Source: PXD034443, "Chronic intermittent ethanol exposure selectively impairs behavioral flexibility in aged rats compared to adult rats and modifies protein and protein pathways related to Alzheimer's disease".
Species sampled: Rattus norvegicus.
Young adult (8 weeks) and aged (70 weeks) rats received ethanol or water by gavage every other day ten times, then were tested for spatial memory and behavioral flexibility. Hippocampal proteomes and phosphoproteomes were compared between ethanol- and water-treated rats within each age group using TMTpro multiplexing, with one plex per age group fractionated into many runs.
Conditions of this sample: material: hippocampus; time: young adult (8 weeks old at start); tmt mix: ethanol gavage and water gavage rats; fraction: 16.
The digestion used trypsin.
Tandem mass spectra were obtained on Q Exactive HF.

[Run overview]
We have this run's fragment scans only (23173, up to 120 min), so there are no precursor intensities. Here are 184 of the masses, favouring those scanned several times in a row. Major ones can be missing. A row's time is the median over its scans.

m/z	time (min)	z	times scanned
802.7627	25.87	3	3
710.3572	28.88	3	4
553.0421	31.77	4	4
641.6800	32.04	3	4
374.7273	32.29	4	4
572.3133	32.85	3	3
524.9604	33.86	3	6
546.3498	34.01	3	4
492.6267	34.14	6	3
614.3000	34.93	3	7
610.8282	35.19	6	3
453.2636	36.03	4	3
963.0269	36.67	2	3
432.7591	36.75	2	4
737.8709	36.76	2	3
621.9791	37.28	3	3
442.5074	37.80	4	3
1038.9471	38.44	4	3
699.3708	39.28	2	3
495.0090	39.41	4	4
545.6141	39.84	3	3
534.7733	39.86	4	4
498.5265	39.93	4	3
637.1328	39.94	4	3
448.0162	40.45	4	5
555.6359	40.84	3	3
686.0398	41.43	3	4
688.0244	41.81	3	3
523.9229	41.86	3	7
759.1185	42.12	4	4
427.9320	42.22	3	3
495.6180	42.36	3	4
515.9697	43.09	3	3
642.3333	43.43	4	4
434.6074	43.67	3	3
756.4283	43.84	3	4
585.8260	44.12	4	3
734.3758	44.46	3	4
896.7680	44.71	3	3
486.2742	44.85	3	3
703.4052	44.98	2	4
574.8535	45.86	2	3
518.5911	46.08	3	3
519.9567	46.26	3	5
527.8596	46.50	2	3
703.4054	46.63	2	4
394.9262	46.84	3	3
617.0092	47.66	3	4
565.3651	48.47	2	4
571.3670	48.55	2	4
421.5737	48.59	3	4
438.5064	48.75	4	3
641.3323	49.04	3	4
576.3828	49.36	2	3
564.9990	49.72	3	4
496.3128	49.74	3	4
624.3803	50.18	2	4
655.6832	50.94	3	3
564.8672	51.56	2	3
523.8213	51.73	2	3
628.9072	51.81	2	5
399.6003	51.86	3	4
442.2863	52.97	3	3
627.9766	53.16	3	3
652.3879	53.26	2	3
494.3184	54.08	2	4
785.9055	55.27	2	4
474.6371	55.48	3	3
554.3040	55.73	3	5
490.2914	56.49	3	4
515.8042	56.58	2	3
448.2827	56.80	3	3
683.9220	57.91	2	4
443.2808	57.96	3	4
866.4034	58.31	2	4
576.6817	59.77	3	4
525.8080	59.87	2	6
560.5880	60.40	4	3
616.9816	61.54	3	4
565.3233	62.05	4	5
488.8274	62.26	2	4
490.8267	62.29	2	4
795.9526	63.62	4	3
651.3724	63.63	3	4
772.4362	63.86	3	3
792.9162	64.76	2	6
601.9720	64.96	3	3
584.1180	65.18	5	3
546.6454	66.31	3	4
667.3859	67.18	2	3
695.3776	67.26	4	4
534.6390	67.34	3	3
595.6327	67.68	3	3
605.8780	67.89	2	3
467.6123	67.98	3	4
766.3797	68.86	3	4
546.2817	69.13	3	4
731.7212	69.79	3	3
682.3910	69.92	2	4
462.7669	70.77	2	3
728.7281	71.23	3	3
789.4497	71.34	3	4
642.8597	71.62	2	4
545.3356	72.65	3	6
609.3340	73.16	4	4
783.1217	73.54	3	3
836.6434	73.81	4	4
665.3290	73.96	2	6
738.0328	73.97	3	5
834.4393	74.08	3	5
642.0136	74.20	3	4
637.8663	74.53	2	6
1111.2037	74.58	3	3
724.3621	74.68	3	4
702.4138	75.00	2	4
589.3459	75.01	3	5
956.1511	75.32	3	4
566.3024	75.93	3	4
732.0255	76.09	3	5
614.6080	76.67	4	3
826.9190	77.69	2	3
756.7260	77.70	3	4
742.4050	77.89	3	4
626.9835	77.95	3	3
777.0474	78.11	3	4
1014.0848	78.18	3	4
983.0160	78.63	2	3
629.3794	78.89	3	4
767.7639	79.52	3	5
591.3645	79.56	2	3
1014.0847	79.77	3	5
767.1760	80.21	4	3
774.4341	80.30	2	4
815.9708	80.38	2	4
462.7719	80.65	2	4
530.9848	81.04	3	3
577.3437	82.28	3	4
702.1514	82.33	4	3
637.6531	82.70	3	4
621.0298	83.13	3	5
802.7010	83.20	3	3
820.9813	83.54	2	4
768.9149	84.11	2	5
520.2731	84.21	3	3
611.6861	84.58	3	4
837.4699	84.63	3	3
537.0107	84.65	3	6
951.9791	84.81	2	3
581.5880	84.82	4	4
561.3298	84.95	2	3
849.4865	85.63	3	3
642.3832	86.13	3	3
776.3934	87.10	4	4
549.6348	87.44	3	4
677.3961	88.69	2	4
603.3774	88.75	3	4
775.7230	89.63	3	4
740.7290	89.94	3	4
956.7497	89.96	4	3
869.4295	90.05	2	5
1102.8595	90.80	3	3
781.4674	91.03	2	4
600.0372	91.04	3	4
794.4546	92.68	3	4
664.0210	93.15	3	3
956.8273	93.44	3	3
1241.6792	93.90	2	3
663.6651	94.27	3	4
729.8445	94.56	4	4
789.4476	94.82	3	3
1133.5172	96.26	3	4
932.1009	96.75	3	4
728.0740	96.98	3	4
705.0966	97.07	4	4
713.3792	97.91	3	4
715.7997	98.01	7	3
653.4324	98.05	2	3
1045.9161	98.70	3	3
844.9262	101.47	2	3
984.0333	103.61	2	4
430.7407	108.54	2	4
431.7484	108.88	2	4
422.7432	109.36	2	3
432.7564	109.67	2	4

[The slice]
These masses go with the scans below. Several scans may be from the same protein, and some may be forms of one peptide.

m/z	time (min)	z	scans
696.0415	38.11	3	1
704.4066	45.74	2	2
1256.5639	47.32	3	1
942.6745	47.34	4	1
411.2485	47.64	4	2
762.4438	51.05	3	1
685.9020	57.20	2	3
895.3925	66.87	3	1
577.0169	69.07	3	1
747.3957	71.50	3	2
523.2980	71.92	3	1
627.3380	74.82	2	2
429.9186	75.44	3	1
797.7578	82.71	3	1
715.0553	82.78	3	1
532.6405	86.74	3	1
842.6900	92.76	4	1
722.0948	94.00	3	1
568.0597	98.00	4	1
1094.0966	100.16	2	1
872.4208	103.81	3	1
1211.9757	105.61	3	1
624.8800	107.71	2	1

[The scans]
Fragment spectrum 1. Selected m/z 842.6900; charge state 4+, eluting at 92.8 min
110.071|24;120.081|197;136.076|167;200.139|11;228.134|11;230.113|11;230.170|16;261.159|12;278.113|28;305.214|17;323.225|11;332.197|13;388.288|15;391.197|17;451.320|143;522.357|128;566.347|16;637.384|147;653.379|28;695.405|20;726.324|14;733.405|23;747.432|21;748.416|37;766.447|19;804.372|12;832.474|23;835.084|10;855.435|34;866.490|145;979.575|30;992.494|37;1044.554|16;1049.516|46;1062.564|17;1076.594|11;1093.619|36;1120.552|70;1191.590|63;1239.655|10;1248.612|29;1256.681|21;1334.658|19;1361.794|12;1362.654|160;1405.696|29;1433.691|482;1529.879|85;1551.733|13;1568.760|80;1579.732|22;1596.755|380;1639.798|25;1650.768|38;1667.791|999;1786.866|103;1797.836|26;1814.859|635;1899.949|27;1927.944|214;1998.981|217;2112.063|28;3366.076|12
Putative IDs:
1. [TMTpro]-GYGLC[Carbamidomethyl]HGAAGNAYAFLALYNLTQDAK[TMTpro] | very strong, 99%
Fragment assignments:
b14: 1667.79
b15: 1814.86
b12: 1433.69
b13: 1596.76
b17: 1998.98
b16: 1927.94
imm(F): 120.08
imm(Y): 136.08
b11: 1362.65
y3: 637.38
y5: 866.49
y1: 451.32
y2: 522.36
a15: 1786.87
a13: 1568.76
b8: 1120.55
b9: 1191.59
b7: 1049.52
b14-NH3: 1650.77
y4-NH3: 748.42
b6: 992.49
y7: 1093.62
b5: 855.44
y6: 979.58
a12: 1405.70
b10: 1248.61
internal-YN: 278.11
b18: 2112.06
a16: 1899.95
b15-NH3: 1797.84
a14: 1639.80
imm(H): 110.07
b13-NH3: 1579.73
y8: 1256.68
y4-H2O: 747.43
b4: 695.41
a11: 1334.66
intact tag: 305.21
internal-LYN: 391.20
internal-AFL: 332.20
internal-FL: 261.16
internal-NL-CO: 200.14
y7-NH3: 1076.59
internal-TQ: 230.11
internal-NL: 228.13
y8-NH3: 1239.66

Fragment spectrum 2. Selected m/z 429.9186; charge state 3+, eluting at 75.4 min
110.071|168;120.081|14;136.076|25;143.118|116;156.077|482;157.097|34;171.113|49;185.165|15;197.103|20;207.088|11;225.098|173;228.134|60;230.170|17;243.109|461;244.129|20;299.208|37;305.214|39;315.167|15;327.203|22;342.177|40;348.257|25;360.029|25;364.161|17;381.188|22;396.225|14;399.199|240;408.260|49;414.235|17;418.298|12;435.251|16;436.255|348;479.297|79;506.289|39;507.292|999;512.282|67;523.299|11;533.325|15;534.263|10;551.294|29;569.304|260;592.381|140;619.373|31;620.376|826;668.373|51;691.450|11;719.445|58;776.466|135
Putative IDs:
1. [TMTpro]-MALVGLGVSH | very strong, 99%
Fragment assignments:
b2: 507.29
b3: 620.38
y1: 156.08
y2: 243.11
b1: 436.26
y6: 569.30
y4: 399.20
y2-H2O: 225.10
imm(H): 110.07
a3: 592.38
b5: 776.47
internal-GL-CO: 143.12
a2: 479.30
y5: 512.28
internal-GLG: 228.13
b4: 719.45
y7: 668.37
internal-GL: 171.11
a1: 408.26
y3: 342.18
intact tag: 305.21
internal-VG: 157.10
y6-H2O: 551.29
internal-VGLG: 327.20
y4-H2O: 381.19
internal-GVS: 244.13
a4: 691.45

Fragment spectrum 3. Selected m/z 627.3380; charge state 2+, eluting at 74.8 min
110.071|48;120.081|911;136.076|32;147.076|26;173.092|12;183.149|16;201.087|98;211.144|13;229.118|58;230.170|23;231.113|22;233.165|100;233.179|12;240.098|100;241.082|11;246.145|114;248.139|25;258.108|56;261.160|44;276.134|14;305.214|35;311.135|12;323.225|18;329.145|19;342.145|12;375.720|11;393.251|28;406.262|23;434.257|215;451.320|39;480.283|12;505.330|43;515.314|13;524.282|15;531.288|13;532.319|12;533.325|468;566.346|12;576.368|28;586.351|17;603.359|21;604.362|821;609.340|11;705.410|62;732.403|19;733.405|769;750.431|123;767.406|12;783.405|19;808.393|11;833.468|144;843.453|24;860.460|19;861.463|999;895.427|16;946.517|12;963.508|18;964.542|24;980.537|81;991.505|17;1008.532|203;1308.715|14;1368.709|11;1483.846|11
Putative IDs:
1. [TMTpro]-EVAEQFLN | very strong, 99%
Fragment assignments:
b5: 861.46
imm(F): 120.08
b3: 604.36
b4: 733.41
b2: 533.33
b1: 434.26
b6: 1008.53
a5: 833.47
y2: 246.15
internal-FL-CO: 233.17
internal-EQ-H2O: 240.10
internal-AE: 201.09
a6: 980.54
a4: 705.41
y2-NH3: 229.12
internal-EQ: 258.11
internal-FL: 261.16
a2: 505.33
intact tag: 305.21
a3: 576.37
internal-QF-CO: 248.14
b5-H2O: 843.45
a1: 406.26
internal-AEQ: 329.15
b3-H2O: 586.35
b6-NH3: 991.51
internal-QF: 276.13
b2-H2O: 515.31
internal-AE-CO: 173.09
internal-AEQ-H2O: 311.14

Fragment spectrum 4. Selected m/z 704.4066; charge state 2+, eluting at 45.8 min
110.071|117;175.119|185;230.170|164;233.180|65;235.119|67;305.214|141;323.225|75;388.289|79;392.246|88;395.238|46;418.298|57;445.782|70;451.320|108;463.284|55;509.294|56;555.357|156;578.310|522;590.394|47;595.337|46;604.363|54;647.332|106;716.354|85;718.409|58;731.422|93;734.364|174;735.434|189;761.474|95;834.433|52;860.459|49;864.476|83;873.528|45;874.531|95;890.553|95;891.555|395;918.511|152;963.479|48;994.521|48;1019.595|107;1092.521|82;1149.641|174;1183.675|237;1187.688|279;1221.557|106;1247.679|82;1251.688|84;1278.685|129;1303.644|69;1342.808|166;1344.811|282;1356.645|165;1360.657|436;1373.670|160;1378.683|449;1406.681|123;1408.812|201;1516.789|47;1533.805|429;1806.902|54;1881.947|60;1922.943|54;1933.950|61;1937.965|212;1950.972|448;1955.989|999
Putative IDs: no peptide assigned

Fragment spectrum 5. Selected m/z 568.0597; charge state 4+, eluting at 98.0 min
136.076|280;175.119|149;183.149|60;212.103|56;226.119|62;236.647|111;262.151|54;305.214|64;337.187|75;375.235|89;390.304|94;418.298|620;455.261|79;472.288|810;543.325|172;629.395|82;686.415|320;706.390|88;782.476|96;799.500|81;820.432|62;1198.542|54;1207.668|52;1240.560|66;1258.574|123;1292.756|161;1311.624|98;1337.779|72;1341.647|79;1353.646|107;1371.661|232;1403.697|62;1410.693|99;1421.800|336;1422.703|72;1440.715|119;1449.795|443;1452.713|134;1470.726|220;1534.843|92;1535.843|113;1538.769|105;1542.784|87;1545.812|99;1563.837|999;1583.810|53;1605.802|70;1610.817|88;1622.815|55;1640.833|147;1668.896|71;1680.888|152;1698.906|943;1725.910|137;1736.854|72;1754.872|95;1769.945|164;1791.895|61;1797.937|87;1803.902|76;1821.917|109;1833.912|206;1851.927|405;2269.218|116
Putative IDs:
1. [TMTpro]-LPNGLVIASLENYAPLSR with a calcium ion in place of two protons (+37.947 Da); the site is not settled | strong, 90%
Fragment assignments:
b12: 1563.84
y4: 472.29
b1: 418.30
b11: 1449.80
y17: 1851.93
a11: 1421.80
b4: 686.42
imm(Y): 136.08
y12: 1371.66
y13: 1470.73
y17-H2O: 1833.91
y5: 543.33
a14: 1769.95
y1: 175.12
y15: 1640.83
y13-H2O: 1452.71
y11: 1258.57
prec: 2269.22
a12: 1535.84
y4++: 236.65
y12-H2O: 1353.65
b5-NH3: 782.48
y16: 1754.87
a1: 390.30
y3: 375.24
y6: 706.39
b14: 1797.94
b3: 629.40
b5: 799.50
y4-NH3: 455.26
y16-H2O: 1736.85
y11-H2O: 1240.56
intact tag: 305.21
y7: 820.43
internal-PN: 212.10
y15-H2O: 1622.82
y2: 262.15
y14: 1583.81

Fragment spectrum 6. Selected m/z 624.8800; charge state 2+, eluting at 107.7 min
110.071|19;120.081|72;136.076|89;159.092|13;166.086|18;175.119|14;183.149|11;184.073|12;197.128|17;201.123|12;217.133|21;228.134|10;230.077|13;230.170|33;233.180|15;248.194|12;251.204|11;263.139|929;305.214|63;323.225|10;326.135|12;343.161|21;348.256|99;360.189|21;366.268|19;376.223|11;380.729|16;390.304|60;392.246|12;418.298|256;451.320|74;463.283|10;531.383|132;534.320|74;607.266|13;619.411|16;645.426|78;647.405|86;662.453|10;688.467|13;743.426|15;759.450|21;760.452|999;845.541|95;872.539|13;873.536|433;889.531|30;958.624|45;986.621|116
Putative IDs:
1. [TMTpro]-ILNDLLPF | very strong, 99%
Fragment assignments:
b4: 760.45
y2: 263.14
b5: 873.54
b1: 418.30
b2: 531.38
b6: 986.62
a5: 845.54
b3: 645.43
imm(F): 120.08
intact tag: 305.21
a1: 390.30
a6: 958.62
internal-LND: 343.16
y1: 166.09
b4-NH3: 743.43
internal-ND: 230.08
y3: 376.22
internal-LN: 228.13

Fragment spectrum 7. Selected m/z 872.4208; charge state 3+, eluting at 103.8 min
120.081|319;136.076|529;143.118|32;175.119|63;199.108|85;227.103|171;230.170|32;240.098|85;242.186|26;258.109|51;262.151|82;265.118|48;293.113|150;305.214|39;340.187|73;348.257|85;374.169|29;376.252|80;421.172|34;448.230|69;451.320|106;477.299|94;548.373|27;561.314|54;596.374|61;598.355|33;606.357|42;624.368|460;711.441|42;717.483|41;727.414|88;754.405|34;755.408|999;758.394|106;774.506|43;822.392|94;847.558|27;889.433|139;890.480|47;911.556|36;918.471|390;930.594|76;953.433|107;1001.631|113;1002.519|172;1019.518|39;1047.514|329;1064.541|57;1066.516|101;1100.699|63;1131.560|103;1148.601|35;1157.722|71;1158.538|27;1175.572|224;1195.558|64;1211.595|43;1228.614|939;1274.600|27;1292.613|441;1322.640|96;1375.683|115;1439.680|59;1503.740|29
Putative IDs:
1. [TMTpro]-ATFMYEQFPELMNM[Oxidation]LWSR at M+1 | strong, 95%
Fragment assignments:
b4: 755.41
y10-CH4SO: 1228.61
imm(Y): 136.08
b3: 624.37
y10: 1292.61
b5: 918.47
b6: 1047.51
imm(F): 120.08
b7: 1175.57
y8-CH4SO: 1002.52
internal-PE: 227.10
internal-YE: 293.11
y7-CH4SO: 889.43
y11-CH4SO: 1375.68
y7: 953.43
y6-CH4SO: 758.39
y9-CH4SO: 1131.56
y8: 1066.52
b8: 1322.64
b2: 477.30
y6: 822.39
a4: 727.41
internal-PE-CO: 199.11
a1: 348.26
internal-EQ-H2O: 240.10
y2: 262.15
b1: 376.25
internal-PEL: 340.19
y3: 448.23
y9: 1195.56
y1: 175.12
a3: 596.37
y11: 1439.68
y4: 561.31
internal-EQ: 258.11
internal-YE-CO: 265.12
a5: 890.48
b3-H2O: 606.36
a6: 1019.52
intact tag: 305.21
internal-YEQ: 421.17
y12-CH4SO: 1503.74
internal-FPE: 374.17
b7-NH3: 1158.54
y10-H2O: 1274.60

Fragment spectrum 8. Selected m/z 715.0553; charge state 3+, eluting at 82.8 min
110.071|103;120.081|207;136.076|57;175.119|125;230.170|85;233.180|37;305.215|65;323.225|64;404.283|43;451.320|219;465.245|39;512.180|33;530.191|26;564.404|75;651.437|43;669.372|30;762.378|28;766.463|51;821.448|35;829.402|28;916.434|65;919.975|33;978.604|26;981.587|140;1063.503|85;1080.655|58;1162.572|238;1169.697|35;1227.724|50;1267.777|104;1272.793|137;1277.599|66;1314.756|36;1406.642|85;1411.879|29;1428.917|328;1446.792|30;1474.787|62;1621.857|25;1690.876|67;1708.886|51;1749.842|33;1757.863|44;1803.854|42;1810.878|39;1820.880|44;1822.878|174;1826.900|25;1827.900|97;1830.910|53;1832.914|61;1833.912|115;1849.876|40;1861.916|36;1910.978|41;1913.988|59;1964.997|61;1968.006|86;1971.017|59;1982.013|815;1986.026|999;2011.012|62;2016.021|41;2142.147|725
Putative IDs:
1. [TMTpro]-K[TMTpro]EDVFSC[Carbamidomethyl]FSFLR | very strong, 99%
Fragment assignments:
y9: 1162.57
imm(F): 120.08
b3: 981.59
y1: 175.12
y8: 1063.50
y11: 1406.64
b9-H2O: 1690.88
y10: 1277.60
y7: 916.43
intact tag: 305.22
b7: 1474.79
b4: 1080.66
b9: 1708.89
b5: 1227.72
b6: 1314.76
b10-NH3++: 919.98
y5: 669.37
a7: 1446.79
y6: 829.40
b8: 1621.86

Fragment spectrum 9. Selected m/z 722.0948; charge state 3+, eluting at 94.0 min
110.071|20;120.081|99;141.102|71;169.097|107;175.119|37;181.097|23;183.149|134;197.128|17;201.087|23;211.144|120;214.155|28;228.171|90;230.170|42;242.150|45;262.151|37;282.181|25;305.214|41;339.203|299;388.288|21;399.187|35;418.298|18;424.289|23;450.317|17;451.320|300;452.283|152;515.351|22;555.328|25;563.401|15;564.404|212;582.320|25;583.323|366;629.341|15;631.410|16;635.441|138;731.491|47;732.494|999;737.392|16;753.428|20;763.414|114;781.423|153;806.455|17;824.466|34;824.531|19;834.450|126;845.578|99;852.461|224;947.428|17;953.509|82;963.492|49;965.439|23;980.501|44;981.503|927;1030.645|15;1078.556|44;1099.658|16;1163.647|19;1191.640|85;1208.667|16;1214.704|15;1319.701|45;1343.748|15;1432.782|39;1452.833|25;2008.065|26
Putative IDs:
1. [TMTpro]-FMPTAEPLQLPAIK[TMTpro] | very strong, 99%
Fragment assignments:
y4: 732.49
b6: 981.50
b2: 583.32
y1: 451.32
internal-PLQ: 339.20
b5: 852.46
y2: 564.40
b4: 781.42
b1: 452.28
y3: 635.44
internal-PL-CO: 183.15
b5-H2O: 834.45
internal-PL: 211.14
b4-H2O: 763.41
internal-PA: 169.10
y5: 845.58
imm(F): 120.08
b8: 1191.64
a6: 953.51
internal-PA-CO: 141.10
b6-H2O: 963.49
b9: 1319.70
internal-LQ: 242.15
b7: 1078.56
intact tag: 305.21
b10: 1432.78
internal-PTAE: 399.19
a5: 824.47
internal-LQ-CO: 214.16
internal-LPA: 282.18
a2: 555.33
a1: 424.29
internal-AE: 201.09
a4: 753.43
a8: 1163.65

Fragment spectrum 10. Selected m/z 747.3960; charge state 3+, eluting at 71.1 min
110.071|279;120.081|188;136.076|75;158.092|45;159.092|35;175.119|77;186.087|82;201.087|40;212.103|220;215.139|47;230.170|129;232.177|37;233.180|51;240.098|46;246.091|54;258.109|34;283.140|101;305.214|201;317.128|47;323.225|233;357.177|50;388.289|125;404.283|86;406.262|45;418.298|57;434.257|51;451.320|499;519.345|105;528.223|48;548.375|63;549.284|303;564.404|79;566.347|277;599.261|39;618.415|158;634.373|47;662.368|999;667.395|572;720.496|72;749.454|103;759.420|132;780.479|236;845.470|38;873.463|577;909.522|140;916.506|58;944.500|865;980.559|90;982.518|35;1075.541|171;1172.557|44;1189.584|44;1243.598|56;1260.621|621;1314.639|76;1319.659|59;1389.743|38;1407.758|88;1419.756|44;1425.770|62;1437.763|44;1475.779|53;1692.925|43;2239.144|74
Putative IDs:
1. [TMTpro]-Q[Deamidated]DLPNAMNAAEITDK[TMTpro] | very strong, 99%
Fragment assignments:
b3: 662.37
b6: 944.50
b9: 1260.62
b5: 873.46
y3: 667.40
y1: 451.32
b2: 549.28
y2: 566.35
y4: 780.48
internal-PN: 212.10
intact tag: 305.21
b7: 1075.54
y5: 909.52
b4: 759.42
internal-PNA: 283.14
y6: 980.56
internal-NA: 186.09
b10-NH3: 1314.64
a6: 916.51
b9-NH3: 1243.60
internal-MN: 246.09
b1: 434.26
internal-PNAMN: 528.22
internal-IT: 215.14
a3: 634.37
internal-NAM: 317.13
a1: 406.26
internal-NA-CO: 158.09
b8: 1189.58
b8-NH3: 1172.56
internal-AE: 201.09
internal-PNAMNA: 599.26
a5: 845.47

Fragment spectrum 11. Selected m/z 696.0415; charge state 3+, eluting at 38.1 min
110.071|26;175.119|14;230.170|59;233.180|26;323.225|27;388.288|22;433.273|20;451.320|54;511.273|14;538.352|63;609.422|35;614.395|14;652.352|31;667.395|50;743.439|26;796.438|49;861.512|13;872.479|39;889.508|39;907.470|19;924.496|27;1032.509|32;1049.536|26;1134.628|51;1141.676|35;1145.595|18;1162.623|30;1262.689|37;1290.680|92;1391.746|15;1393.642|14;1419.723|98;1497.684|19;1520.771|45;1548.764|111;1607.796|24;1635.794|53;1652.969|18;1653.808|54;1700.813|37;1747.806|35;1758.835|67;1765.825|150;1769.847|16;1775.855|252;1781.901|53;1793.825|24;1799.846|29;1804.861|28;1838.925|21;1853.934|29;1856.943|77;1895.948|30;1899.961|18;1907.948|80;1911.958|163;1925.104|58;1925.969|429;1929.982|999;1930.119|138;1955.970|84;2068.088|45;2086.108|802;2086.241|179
Putative IDs:
1. [TMTpro]-GLREEC[Carbamidomethyl]LQEESK[TMTpro] | very strong, 99%
Fragment assignments:
prec: 2086.11
b10: 1548.76
b9: 1419.72
b8: 1290.68
y2: 538.35
y1: 451.32
b11: 1635.79
a7: 1134.63
y3: 667.40
y4: 796.44
a10: 1520.77
b5: 889.51
b5-NH3: 872.48
a8: 1262.69
b6-NH3: 1032.51
b7: 1162.62
y5: 924.50
b4-NH3: 743.44
b6: 1049.54
a11: 1607.80
y5-NH3: 907.47
b7-NH3: 1145.60
b3-NH3: 614.40
a5: 861.51

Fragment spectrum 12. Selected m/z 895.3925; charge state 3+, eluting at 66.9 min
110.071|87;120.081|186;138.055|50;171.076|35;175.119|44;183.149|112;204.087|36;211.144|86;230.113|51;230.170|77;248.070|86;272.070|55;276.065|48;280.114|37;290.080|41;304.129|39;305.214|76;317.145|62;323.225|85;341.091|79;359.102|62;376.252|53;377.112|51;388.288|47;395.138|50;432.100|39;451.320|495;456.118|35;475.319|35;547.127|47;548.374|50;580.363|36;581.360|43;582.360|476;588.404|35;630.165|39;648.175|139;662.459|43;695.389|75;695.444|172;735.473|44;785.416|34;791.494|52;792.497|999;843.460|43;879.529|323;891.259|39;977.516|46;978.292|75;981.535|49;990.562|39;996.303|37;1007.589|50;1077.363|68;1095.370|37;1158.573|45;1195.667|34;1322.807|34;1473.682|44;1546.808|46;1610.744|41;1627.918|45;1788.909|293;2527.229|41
Putative IDs:
1. EC[Carbamidomethyl]C[Carbamidomethyl]DTQDSVSC[Carbamidomethyl]FSTQSPLMK[TMTpro] | very strong, 99%
Fragment assignments:
y4: 792.50
y1: 451.32
y2: 582.36
y5: 879.53
imm(F): 120.08
y3: 695.44
b5-H2O: 648.18
internal-PL-CO: 183.15
internal-PL: 211.14
internal-SC[Carbamidomethyl]: 248.07
intact tag: 305.21
b8-H2O: 978.29
b9-H2O: 1077.36
internal-C[Carbamidomethyl]DT-H2O: 359.10
internal-STQ: 317.15
b2-H2O: 272.07
internal-TQ: 230.11
internal-C[Carbamidomethyl]DT: 377.11
y6: 1007.59
internal-SC[Carbamidomethyl]F: 395.14
internal-C[Carbamidomethyl]D: 276.07
b4-H2O: 547.13
b2: 290.08
b7-H2O: 891.26
y6-NH3: 990.56
b3-H2O: 432.10
b9: 1095.37
b8: 996.30
y8: 1195.67

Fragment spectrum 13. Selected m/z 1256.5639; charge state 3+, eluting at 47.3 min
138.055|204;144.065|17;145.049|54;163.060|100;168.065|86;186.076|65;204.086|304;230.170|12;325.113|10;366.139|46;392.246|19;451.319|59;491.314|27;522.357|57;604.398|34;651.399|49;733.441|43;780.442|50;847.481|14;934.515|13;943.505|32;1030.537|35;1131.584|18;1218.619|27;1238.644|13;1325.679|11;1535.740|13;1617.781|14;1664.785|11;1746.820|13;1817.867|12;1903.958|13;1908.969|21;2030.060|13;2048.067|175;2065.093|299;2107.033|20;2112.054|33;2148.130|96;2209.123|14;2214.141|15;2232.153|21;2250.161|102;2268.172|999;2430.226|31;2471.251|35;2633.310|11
Putative IDs:
1. [TMTpro]-SVLEN[Glycan:HexNAc2Hex8]STSYEEAK[TMTpro] | strong, 90%
Fragment assignments:
Y1: 2268.17
oxonium HexNAc: 204.09
Y0: 2065.09
oxonium HexNAc fragment: 138.06
oxonium HexNAc-2H2O: 168.07
oxonium HexNAc-H2O: 186.08
y1: 451.32
y2: 522.36
y4: 780.44
y3: 651.40
oxonium HexHexNAc: 366.14
b4: 733.44
y6: 1030.54
Y2: 2471.25
b3: 604.40
y5: 943.51
b2: 491.31
y8: 1218.62
b1: 392.25
y7: 1131.58
oxonium HexNAc fragment: 144.07
b5: 847.48
b6: 934.52
Y3: 2633.31

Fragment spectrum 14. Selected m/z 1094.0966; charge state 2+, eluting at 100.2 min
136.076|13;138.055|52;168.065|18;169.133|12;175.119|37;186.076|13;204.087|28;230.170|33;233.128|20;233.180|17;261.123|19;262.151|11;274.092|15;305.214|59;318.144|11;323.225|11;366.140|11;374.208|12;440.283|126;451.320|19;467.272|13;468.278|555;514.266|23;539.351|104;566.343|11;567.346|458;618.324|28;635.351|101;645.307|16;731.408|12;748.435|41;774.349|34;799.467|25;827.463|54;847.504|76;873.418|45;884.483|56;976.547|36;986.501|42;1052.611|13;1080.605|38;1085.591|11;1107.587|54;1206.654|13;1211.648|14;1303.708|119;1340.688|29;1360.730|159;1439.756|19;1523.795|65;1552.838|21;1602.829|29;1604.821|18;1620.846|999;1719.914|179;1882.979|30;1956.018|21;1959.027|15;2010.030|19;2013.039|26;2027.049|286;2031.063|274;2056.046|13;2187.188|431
Putative IDs:
1. [TMTpro]-YVPYGPVMEVLPYLSR | very strong, 99%
Fragment assignments:
y14: 1620.85
b1: 468.28
b2: 567.35
prec: 2187.19
y15: 1719.91
y12: 1360.73
a1: 440.28
y11: 1303.71
a2: 539.35
y5: 635.35
y7: 847.50
y13: 1523.80
intact tag: 305.21
b5: 884.48
b4: 827.46
y9: 1107.59
y6: 748.44
b7: 1080.61
y1: 175.12
y8: 976.55
b9: 1340.69
y14-H2O: 1602.83
y5-NH3: 618.32
a4: 799.47
internal-PYGPV: 514.27
b11: 1552.84
internal-PY-CO: 233.13
b10: 1439.76
internal-PY: 261.12
internal-PYGPVM: 645.31
b8: 1211.65
imm(Y): 136.08
y10: 1206.65
a7: 1052.61
y6-NH3: 731.41
internal-LPY: 374.21
prec-NH3++: 1085.59
y2: 262.15
internal-PYG: 318.14

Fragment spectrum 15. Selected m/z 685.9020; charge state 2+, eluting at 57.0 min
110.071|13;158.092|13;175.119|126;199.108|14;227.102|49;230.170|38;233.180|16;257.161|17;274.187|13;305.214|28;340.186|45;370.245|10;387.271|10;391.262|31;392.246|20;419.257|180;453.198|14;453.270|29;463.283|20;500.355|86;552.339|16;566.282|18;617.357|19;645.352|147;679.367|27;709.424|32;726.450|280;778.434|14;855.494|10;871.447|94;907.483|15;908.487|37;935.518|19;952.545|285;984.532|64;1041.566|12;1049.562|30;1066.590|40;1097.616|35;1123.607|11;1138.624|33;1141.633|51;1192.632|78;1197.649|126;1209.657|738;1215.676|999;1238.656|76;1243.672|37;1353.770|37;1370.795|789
Putative IDs:
1. [TMTpro]-NPEPELLVR | very strong, 99%
Fragment assignments:
prec: 1370.80
y8: 952.55
y6: 726.45
b1: 419.26
b3: 645.35
y1: 175.12
b5: 871.45
y4: 500.36
b6: 984.53
internal-PEL: 340.19
b7: 1097.62
y6-NH3: 709.42
a1: 391.26
internal-PELL: 453.27
intact tag: 305.21
internal-PEPELL: 679.37
y8-NH3: 935.52
a3: 617.36
internal-PEPEL: 566.28
y2-NH3: 257.16
internal-PELLV: 552.34
internal-PEPE: 453.20
y1-NH3: 158.09
y2: 274.19
y3: 387.27
y3-NH3: 370.25
y7: 855.49

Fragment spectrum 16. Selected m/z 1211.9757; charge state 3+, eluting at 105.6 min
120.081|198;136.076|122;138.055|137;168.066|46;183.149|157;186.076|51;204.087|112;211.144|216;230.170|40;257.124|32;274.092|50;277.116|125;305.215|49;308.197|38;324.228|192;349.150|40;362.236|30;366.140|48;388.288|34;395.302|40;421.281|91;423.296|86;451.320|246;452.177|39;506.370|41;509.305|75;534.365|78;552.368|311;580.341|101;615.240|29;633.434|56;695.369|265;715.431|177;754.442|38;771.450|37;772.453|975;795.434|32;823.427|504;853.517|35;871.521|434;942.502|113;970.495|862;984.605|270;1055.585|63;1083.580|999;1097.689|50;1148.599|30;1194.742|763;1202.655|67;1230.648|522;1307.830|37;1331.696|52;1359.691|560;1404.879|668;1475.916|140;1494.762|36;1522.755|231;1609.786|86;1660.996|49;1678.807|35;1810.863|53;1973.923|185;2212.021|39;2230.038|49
Putative IDs:
1. [TMTpro]-GFADQFLFEYSSNYGQAPLPLLVGYTK[TMTpro] | very strong, 99%
Fragment assignments:
b7: 1083.58
y4: 772.45
b6: 970.50
y8: 1194.74
y10: 1404.88
b9: 1359.69
b8: 1230.65
b5: 823.43
y5: 871.52
y2: 552.37
y6: 984.61
b4: 695.37
y1: 451.32
b10: 1522.76
internal-PL: 211.14
imm(F): 120.08
internal-LPL: 324.23
b14: 1973.92
y3: 715.43
internal-PL-CO: 183.15
y11: 1475.92
internal-FE: 277.12
imm(Y): 136.08
a6: 942.50
b3: 580.34
internal-PLPL: 421.28
b11: 1609.79
internal-PLLV: 423.30
internal-PLPLL: 534.37
b2: 509.31
a8: 1202.66
a7: 1055.59
internal-PLPLLV: 633.43
b13: 1810.86
a9: 1331.70
y7: 1097.69
intact tag: 305.22
b17: 2230.04
y13: 1661.00
internal-YGQ: 349.15
b17-H2O: 2212.02
internal-YSSN: 452.18
internal-PLP: 308.20
y4-H2O: 754.44
y9: 1307.83
a10: 1494.76
b12-H2O: 1678.81
y5-H2O: 853.52
a5: 795.43
internal-GQA: 257.12
b1: 362.24

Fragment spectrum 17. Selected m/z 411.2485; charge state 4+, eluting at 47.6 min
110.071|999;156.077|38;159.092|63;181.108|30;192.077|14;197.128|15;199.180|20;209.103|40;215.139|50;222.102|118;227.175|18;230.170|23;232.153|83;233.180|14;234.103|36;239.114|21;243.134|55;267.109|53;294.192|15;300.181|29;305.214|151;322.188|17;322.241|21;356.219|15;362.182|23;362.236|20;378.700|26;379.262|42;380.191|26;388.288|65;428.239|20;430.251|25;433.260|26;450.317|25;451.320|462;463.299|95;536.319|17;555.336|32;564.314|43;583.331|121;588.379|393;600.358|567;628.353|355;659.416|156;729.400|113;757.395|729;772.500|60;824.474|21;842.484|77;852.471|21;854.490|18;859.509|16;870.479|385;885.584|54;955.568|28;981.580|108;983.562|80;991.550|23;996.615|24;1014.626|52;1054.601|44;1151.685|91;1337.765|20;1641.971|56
Putative IDs:
1. [TMTpro]-WHELLAHK[TMTpro] | very strong, 99%
Fragment assignments:
imm(H): 110.07
b3: 757.40
a2: 600.36
y1: 451.32
y2: 588.38
b4: 870.48
b2: 628.35
y3: 659.42
intact tag: 305.21
a3: 729.40
a1: 463.30
y7: 1151.69
b5: 983.56
a4: 842.48
imm(W): 159.09
y4: 772.50
prec: 1641.97
internal-EL: 243.13
y5: 885.58
internal-HE: 267.11
y6: 1014.63
internal-EL-CO: 215.14
b6: 1054.60
internal-AH: 209.10
internal-AH-CO: 181.11
a5: 955.57
internal-HEL: 380.19
y6-H2O: 996.62
internal-HEL-H2O: 362.18
b4-H2O: 852.47
internal-HE-CO: 239.11
internal-LL-CO: 199.18
internal-LL: 227.18
internal-LAH: 322.19
internal-ELL: 356.22

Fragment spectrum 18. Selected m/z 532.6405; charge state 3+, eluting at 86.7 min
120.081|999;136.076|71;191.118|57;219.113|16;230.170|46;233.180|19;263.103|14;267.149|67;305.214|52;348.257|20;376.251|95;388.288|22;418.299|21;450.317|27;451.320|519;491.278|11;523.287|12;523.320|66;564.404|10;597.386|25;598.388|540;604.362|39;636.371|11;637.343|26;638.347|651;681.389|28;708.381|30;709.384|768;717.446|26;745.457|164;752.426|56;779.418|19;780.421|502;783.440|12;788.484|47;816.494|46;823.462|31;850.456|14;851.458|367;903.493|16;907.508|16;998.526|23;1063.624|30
Putative IDs:
1. [TMTpro]-FADVGGFFK[TMTpro] | very strong, 98%
Fragment assignments:
imm(F): 120.08
b3: 638.35
y2: 598.39
y1: 451.32
b6: 851.46
y3: 745.46
b2: 523.32
intact tag: 305.21
a6: 823.46
b7: 998.53

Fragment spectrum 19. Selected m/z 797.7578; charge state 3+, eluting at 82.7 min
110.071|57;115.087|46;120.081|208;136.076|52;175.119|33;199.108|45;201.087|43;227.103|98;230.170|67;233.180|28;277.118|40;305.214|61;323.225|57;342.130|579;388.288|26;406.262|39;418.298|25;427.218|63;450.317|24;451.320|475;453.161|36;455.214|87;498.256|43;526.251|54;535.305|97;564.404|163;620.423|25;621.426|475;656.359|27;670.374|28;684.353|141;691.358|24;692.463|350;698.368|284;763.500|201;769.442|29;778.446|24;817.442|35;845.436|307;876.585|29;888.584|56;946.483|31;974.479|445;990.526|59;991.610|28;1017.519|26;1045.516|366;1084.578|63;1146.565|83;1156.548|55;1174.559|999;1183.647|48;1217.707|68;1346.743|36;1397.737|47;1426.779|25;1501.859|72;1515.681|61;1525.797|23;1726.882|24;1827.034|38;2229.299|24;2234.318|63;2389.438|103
Putative IDs:
1. [TMTpro]-TEYFEAEPEDLAAGIK[TMTpro] | very strong, 99%
Fragment assignments:
b7: 1174.56
internal-PED: 342.13
y1: 451.32
y3: 621.43
b5: 974.48
b6: 1045.52
y4: 692.46
b4: 845.44
b3: 698.37
imm(F): 120.08
y5: 763.50
y2: 564.40
internal-EP: 227.10
b2: 535.31
internal-PEDL: 455.21
a7: 1146.57
y9: 1217.71
b10: 1515.68
intact tag: 305.21
b7-H2O: 1156.55
internal-PEDLA: 526.25
imm(Y): 136.08
internal-EP-CO: 199.11
internal-EA: 201.09
internal-FE: 277.12
b1: 406.26
y10: 1346.74
a4: 817.44
a5: 946.48
y6: 876.59
a3: 670.37
y7: 991.61
a6: 1017.52

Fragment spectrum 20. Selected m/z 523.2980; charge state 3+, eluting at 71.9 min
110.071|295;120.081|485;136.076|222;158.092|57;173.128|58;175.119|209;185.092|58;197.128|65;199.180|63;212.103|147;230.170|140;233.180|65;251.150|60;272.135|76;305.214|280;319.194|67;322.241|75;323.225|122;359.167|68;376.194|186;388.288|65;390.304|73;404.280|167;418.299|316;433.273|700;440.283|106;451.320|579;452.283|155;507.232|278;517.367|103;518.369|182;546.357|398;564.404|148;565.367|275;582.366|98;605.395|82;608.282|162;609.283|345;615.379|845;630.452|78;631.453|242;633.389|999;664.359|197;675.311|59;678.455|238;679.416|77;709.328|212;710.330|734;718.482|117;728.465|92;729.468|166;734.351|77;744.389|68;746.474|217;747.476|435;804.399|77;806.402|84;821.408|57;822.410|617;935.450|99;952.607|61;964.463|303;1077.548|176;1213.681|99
Putative IDs:
1. [TMTpro]-QLSLLTTMSNR | very strong, 99%
Fragment assignments:
b3: 633.39
b3-H2O: 615.38
b1: 433.27
y7: 822.41
b2: 546.36
intact tag: 305.21
y4: 507.23
b4: 746.47
y6: 709.33
y1: 175.12
y3: 376.19
y5: 608.28
a4: 718.48
b4-H2O: 728.47
a3: 605.40
y7-H2O: 804.40
y2-NH3: 272.14
y3-NH3: 359.17
y1-NH3: 158.09

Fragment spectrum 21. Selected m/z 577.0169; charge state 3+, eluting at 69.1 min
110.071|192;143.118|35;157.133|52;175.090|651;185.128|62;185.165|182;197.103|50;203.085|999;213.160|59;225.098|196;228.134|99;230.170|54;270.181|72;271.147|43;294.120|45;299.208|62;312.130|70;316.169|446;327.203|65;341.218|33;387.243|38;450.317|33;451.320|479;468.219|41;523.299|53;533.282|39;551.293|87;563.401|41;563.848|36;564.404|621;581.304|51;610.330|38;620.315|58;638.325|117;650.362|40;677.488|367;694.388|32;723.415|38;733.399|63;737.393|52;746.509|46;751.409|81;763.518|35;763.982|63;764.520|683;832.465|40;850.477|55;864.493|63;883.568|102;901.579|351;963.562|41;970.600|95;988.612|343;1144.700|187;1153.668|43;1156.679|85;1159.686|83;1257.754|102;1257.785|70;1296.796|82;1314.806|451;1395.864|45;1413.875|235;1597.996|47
Putative IDs:
1. MALVGLGVSHSILK[TMTpro] | very strong, 99%
Fragment assignments:
b2: 203.09
y4: 764.52
a2: 175.09
y2: 564.40
y1: 451.32
y10: 1314.81
b3: 316.17
y3: 677.49
y5: 901.58
y6: 988.61
y11: 1413.88
internal-SH: 225.10
imm(H): 110.07
y8: 1144.70
internal-LV-CO: 185.17
y5-H2O: 883.57
internal-GLG: 228.13
y6-H2O: 970.60
y10-H2O: 1296.80
internal-LVG: 270.18
internal-SHS: 312.13
y9: 1257.79
internal-VGLG: 327.20
y12++: 763.98
internal-AL: 185.13
internal-LV: 213.16
internal-AL-CO: 157.13
internal-SH-CO: 197.10
y13: 1598.00
y4-H2O: 746.51
internal-SHS-H2O: 294.12
y11-H2O: 1395.86
b8-H2O: 723.42
y8-H2O++: 563.85
internal-ALVG: 341.22

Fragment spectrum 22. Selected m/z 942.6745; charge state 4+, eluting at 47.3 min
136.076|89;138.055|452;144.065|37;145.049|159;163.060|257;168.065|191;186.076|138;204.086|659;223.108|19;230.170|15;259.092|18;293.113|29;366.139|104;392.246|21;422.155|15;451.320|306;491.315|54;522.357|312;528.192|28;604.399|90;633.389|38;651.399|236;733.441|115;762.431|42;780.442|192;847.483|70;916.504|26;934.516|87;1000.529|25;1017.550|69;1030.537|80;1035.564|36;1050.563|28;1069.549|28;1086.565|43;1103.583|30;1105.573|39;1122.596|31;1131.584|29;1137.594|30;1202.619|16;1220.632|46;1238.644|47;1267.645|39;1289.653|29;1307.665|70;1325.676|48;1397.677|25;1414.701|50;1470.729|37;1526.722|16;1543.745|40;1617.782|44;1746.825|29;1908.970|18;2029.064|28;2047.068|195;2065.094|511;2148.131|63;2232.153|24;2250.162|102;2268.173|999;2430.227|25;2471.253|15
Putative IDs:
1. [TMTpro]-SVLEN[Glycan:HexNAc2Hex8]STSYEEAK[TMTpro] | strong, 90%
Fragment assignments:
Y1: 2268.17
oxonium HexNAc: 204.09
Y0: 2065.09
oxonium HexNAc fragment: 138.06
y2: 522.36
y1: 451.32
y3: 651.40
y4: 780.44
oxonium HexNAc-2H2O: 168.07
oxonium HexNAc-H2O: 186.08
b4: 733.44
oxonium HexHexNAc: 366.14
b3: 604.40
imm(Y): 136.08
b6: 934.52
y6: 1030.54
b5: 847.48
b7-H2O: 1017.55
b2: 491.32
b10: 1414.70
y4-H2O: 762.43
b11: 1543.75
b9-H2O: 1267.65
b8-NH3: 1105.57
y3-H2O: 633.39
oxonium HexNAc fragment: 144.07
b7: 1035.56
b8: 1122.60
y7: 1131.58
internal-YE: 293.11
oxonium Hex2HexNAc: 528.19
b6-H2O: 916.50
b10-NH3: 1397.68
b1: 392.25
internal-EE: 259.09
b11-NH3: 1526.72
internal-YEE: 422.16
Y2: 2471.25

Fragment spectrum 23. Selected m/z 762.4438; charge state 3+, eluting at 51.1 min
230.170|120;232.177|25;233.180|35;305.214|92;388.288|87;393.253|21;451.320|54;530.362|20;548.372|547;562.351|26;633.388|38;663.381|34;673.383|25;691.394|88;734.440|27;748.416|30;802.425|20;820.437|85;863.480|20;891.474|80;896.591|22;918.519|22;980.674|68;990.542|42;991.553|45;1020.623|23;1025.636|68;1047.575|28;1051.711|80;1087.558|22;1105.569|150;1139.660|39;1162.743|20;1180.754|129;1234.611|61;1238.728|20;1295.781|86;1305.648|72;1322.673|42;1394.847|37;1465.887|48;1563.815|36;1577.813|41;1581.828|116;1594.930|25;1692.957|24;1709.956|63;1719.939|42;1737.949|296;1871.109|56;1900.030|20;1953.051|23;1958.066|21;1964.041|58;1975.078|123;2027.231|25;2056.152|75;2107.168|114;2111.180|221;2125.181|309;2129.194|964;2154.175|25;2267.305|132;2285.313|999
Putative IDs: unknown

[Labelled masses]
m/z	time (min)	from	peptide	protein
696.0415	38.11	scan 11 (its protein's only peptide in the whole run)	[TMTpro]-GLREEC[Carbamidomethyl]LQEESK[TMTpro]	Ift81 (rests on one peptide)
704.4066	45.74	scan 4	unassigned	-
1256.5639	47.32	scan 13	[TMTpro]-SVLEN[Glycan:HexNAc2Hex8]STSYEEAK[TMTpro]	Asah1
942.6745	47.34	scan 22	[TMTpro]-SVLEN[Glycan:HexNAc2Hex8]STSYEEAK[TMTpro]	Asah1
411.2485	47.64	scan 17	[TMTpro]-WHELLAHK[TMTpro]	Asah1
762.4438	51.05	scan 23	unassigned	-
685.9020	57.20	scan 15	[TMTpro]-NPEPELLVR	Ganab
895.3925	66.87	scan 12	EC[Carbamidomethyl]C[Carbamidomethyl]DTQDSVSC[Carbamidomethyl]FSTQSPLMK[TMTpro]	Gc
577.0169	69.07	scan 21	MALVGLGVSHSILK[TMTpro]	Uqcrc2
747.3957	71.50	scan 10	[TMTpro]-Q[Deamidated]DLPNAMNAAEITDK[TMTpro]	Arf1 (or a close relative)
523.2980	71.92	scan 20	[TMTpro]-QLSLLTTMSNR	a variant or close relative of Gc
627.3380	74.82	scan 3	[TMTpro]-EVAEQFLN	Uqcrc2
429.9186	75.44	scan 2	[TMTpro]-MALVGLGVSH	Uqcrc2
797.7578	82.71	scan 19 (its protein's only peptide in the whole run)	[TMTpro]-TEYFEAEPEDLAAGIK[TMTpro]	Abca3 (rests on one peptide)
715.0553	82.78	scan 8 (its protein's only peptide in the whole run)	[TMTpro]-K[TMTpro]EDVFSC[Carbamidomethyl]FSFLR	Gnpat (rests on one peptide)
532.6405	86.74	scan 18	[TMTpro]-FADVGGFFK[TMTpro]	a variant or close relative of Ganab
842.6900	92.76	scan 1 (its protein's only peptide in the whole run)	[TMTpro]-GYGLC[Carbamidomethyl]HGAAGNAYAFLALYNLTQDAK[TMTpro]	Lancl1 (rests on one peptide)
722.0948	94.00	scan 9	[TMTpro]-FMPTAEPLQLPAIK[TMTpro]	Gc
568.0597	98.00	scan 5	[TMTpro]-LPNGLVIASLENYAPLSR, carrying a calcium ion in place of two protons (+37.947 Da) at an undetermined site	Uqcrc2
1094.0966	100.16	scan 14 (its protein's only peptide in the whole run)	[TMTpro]-YVPYGPVMEVLPYLSR	Prodh (rests on one peptide)
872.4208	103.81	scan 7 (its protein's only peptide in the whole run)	[TMTpro]-ATFMYEQFPELMNM[Oxidation]LWSR at M+1	Clint1 (rests on one peptide)
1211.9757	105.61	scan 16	[TMTpro]-GFADQFLFEYSSNYGQAPLPLLVGYTK[TMTpro]	Gc
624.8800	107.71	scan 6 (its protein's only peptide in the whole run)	[TMTpro]-ILNDLLPF	Arhgef1 (rests on one peptide)

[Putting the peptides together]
- Scans 2, 3, 5 and 21: 4 peptides of Cytochrome b-c1 complex subunit 2, mitochondrial (Uqcrc2, P32551). These scans cover residues 42-59 and 217-238 of its 452 residues.
- Scans 9, 12, 16 and 20: 4 peptides of Vitamin D-binding protein (Gc, P04276) or of its close relatives.
- Scans 13, 17 and 22: 2 peptides of Acid ceramidase (Asah1, Q6P7S1). These scans cover residues 61-68 and 254-266 of its 394 residues.
- Scans 15 and 18: 2 peptides of Glucosidase II alpha subunit (Ganab, D3ZAN3) or of its close relatives.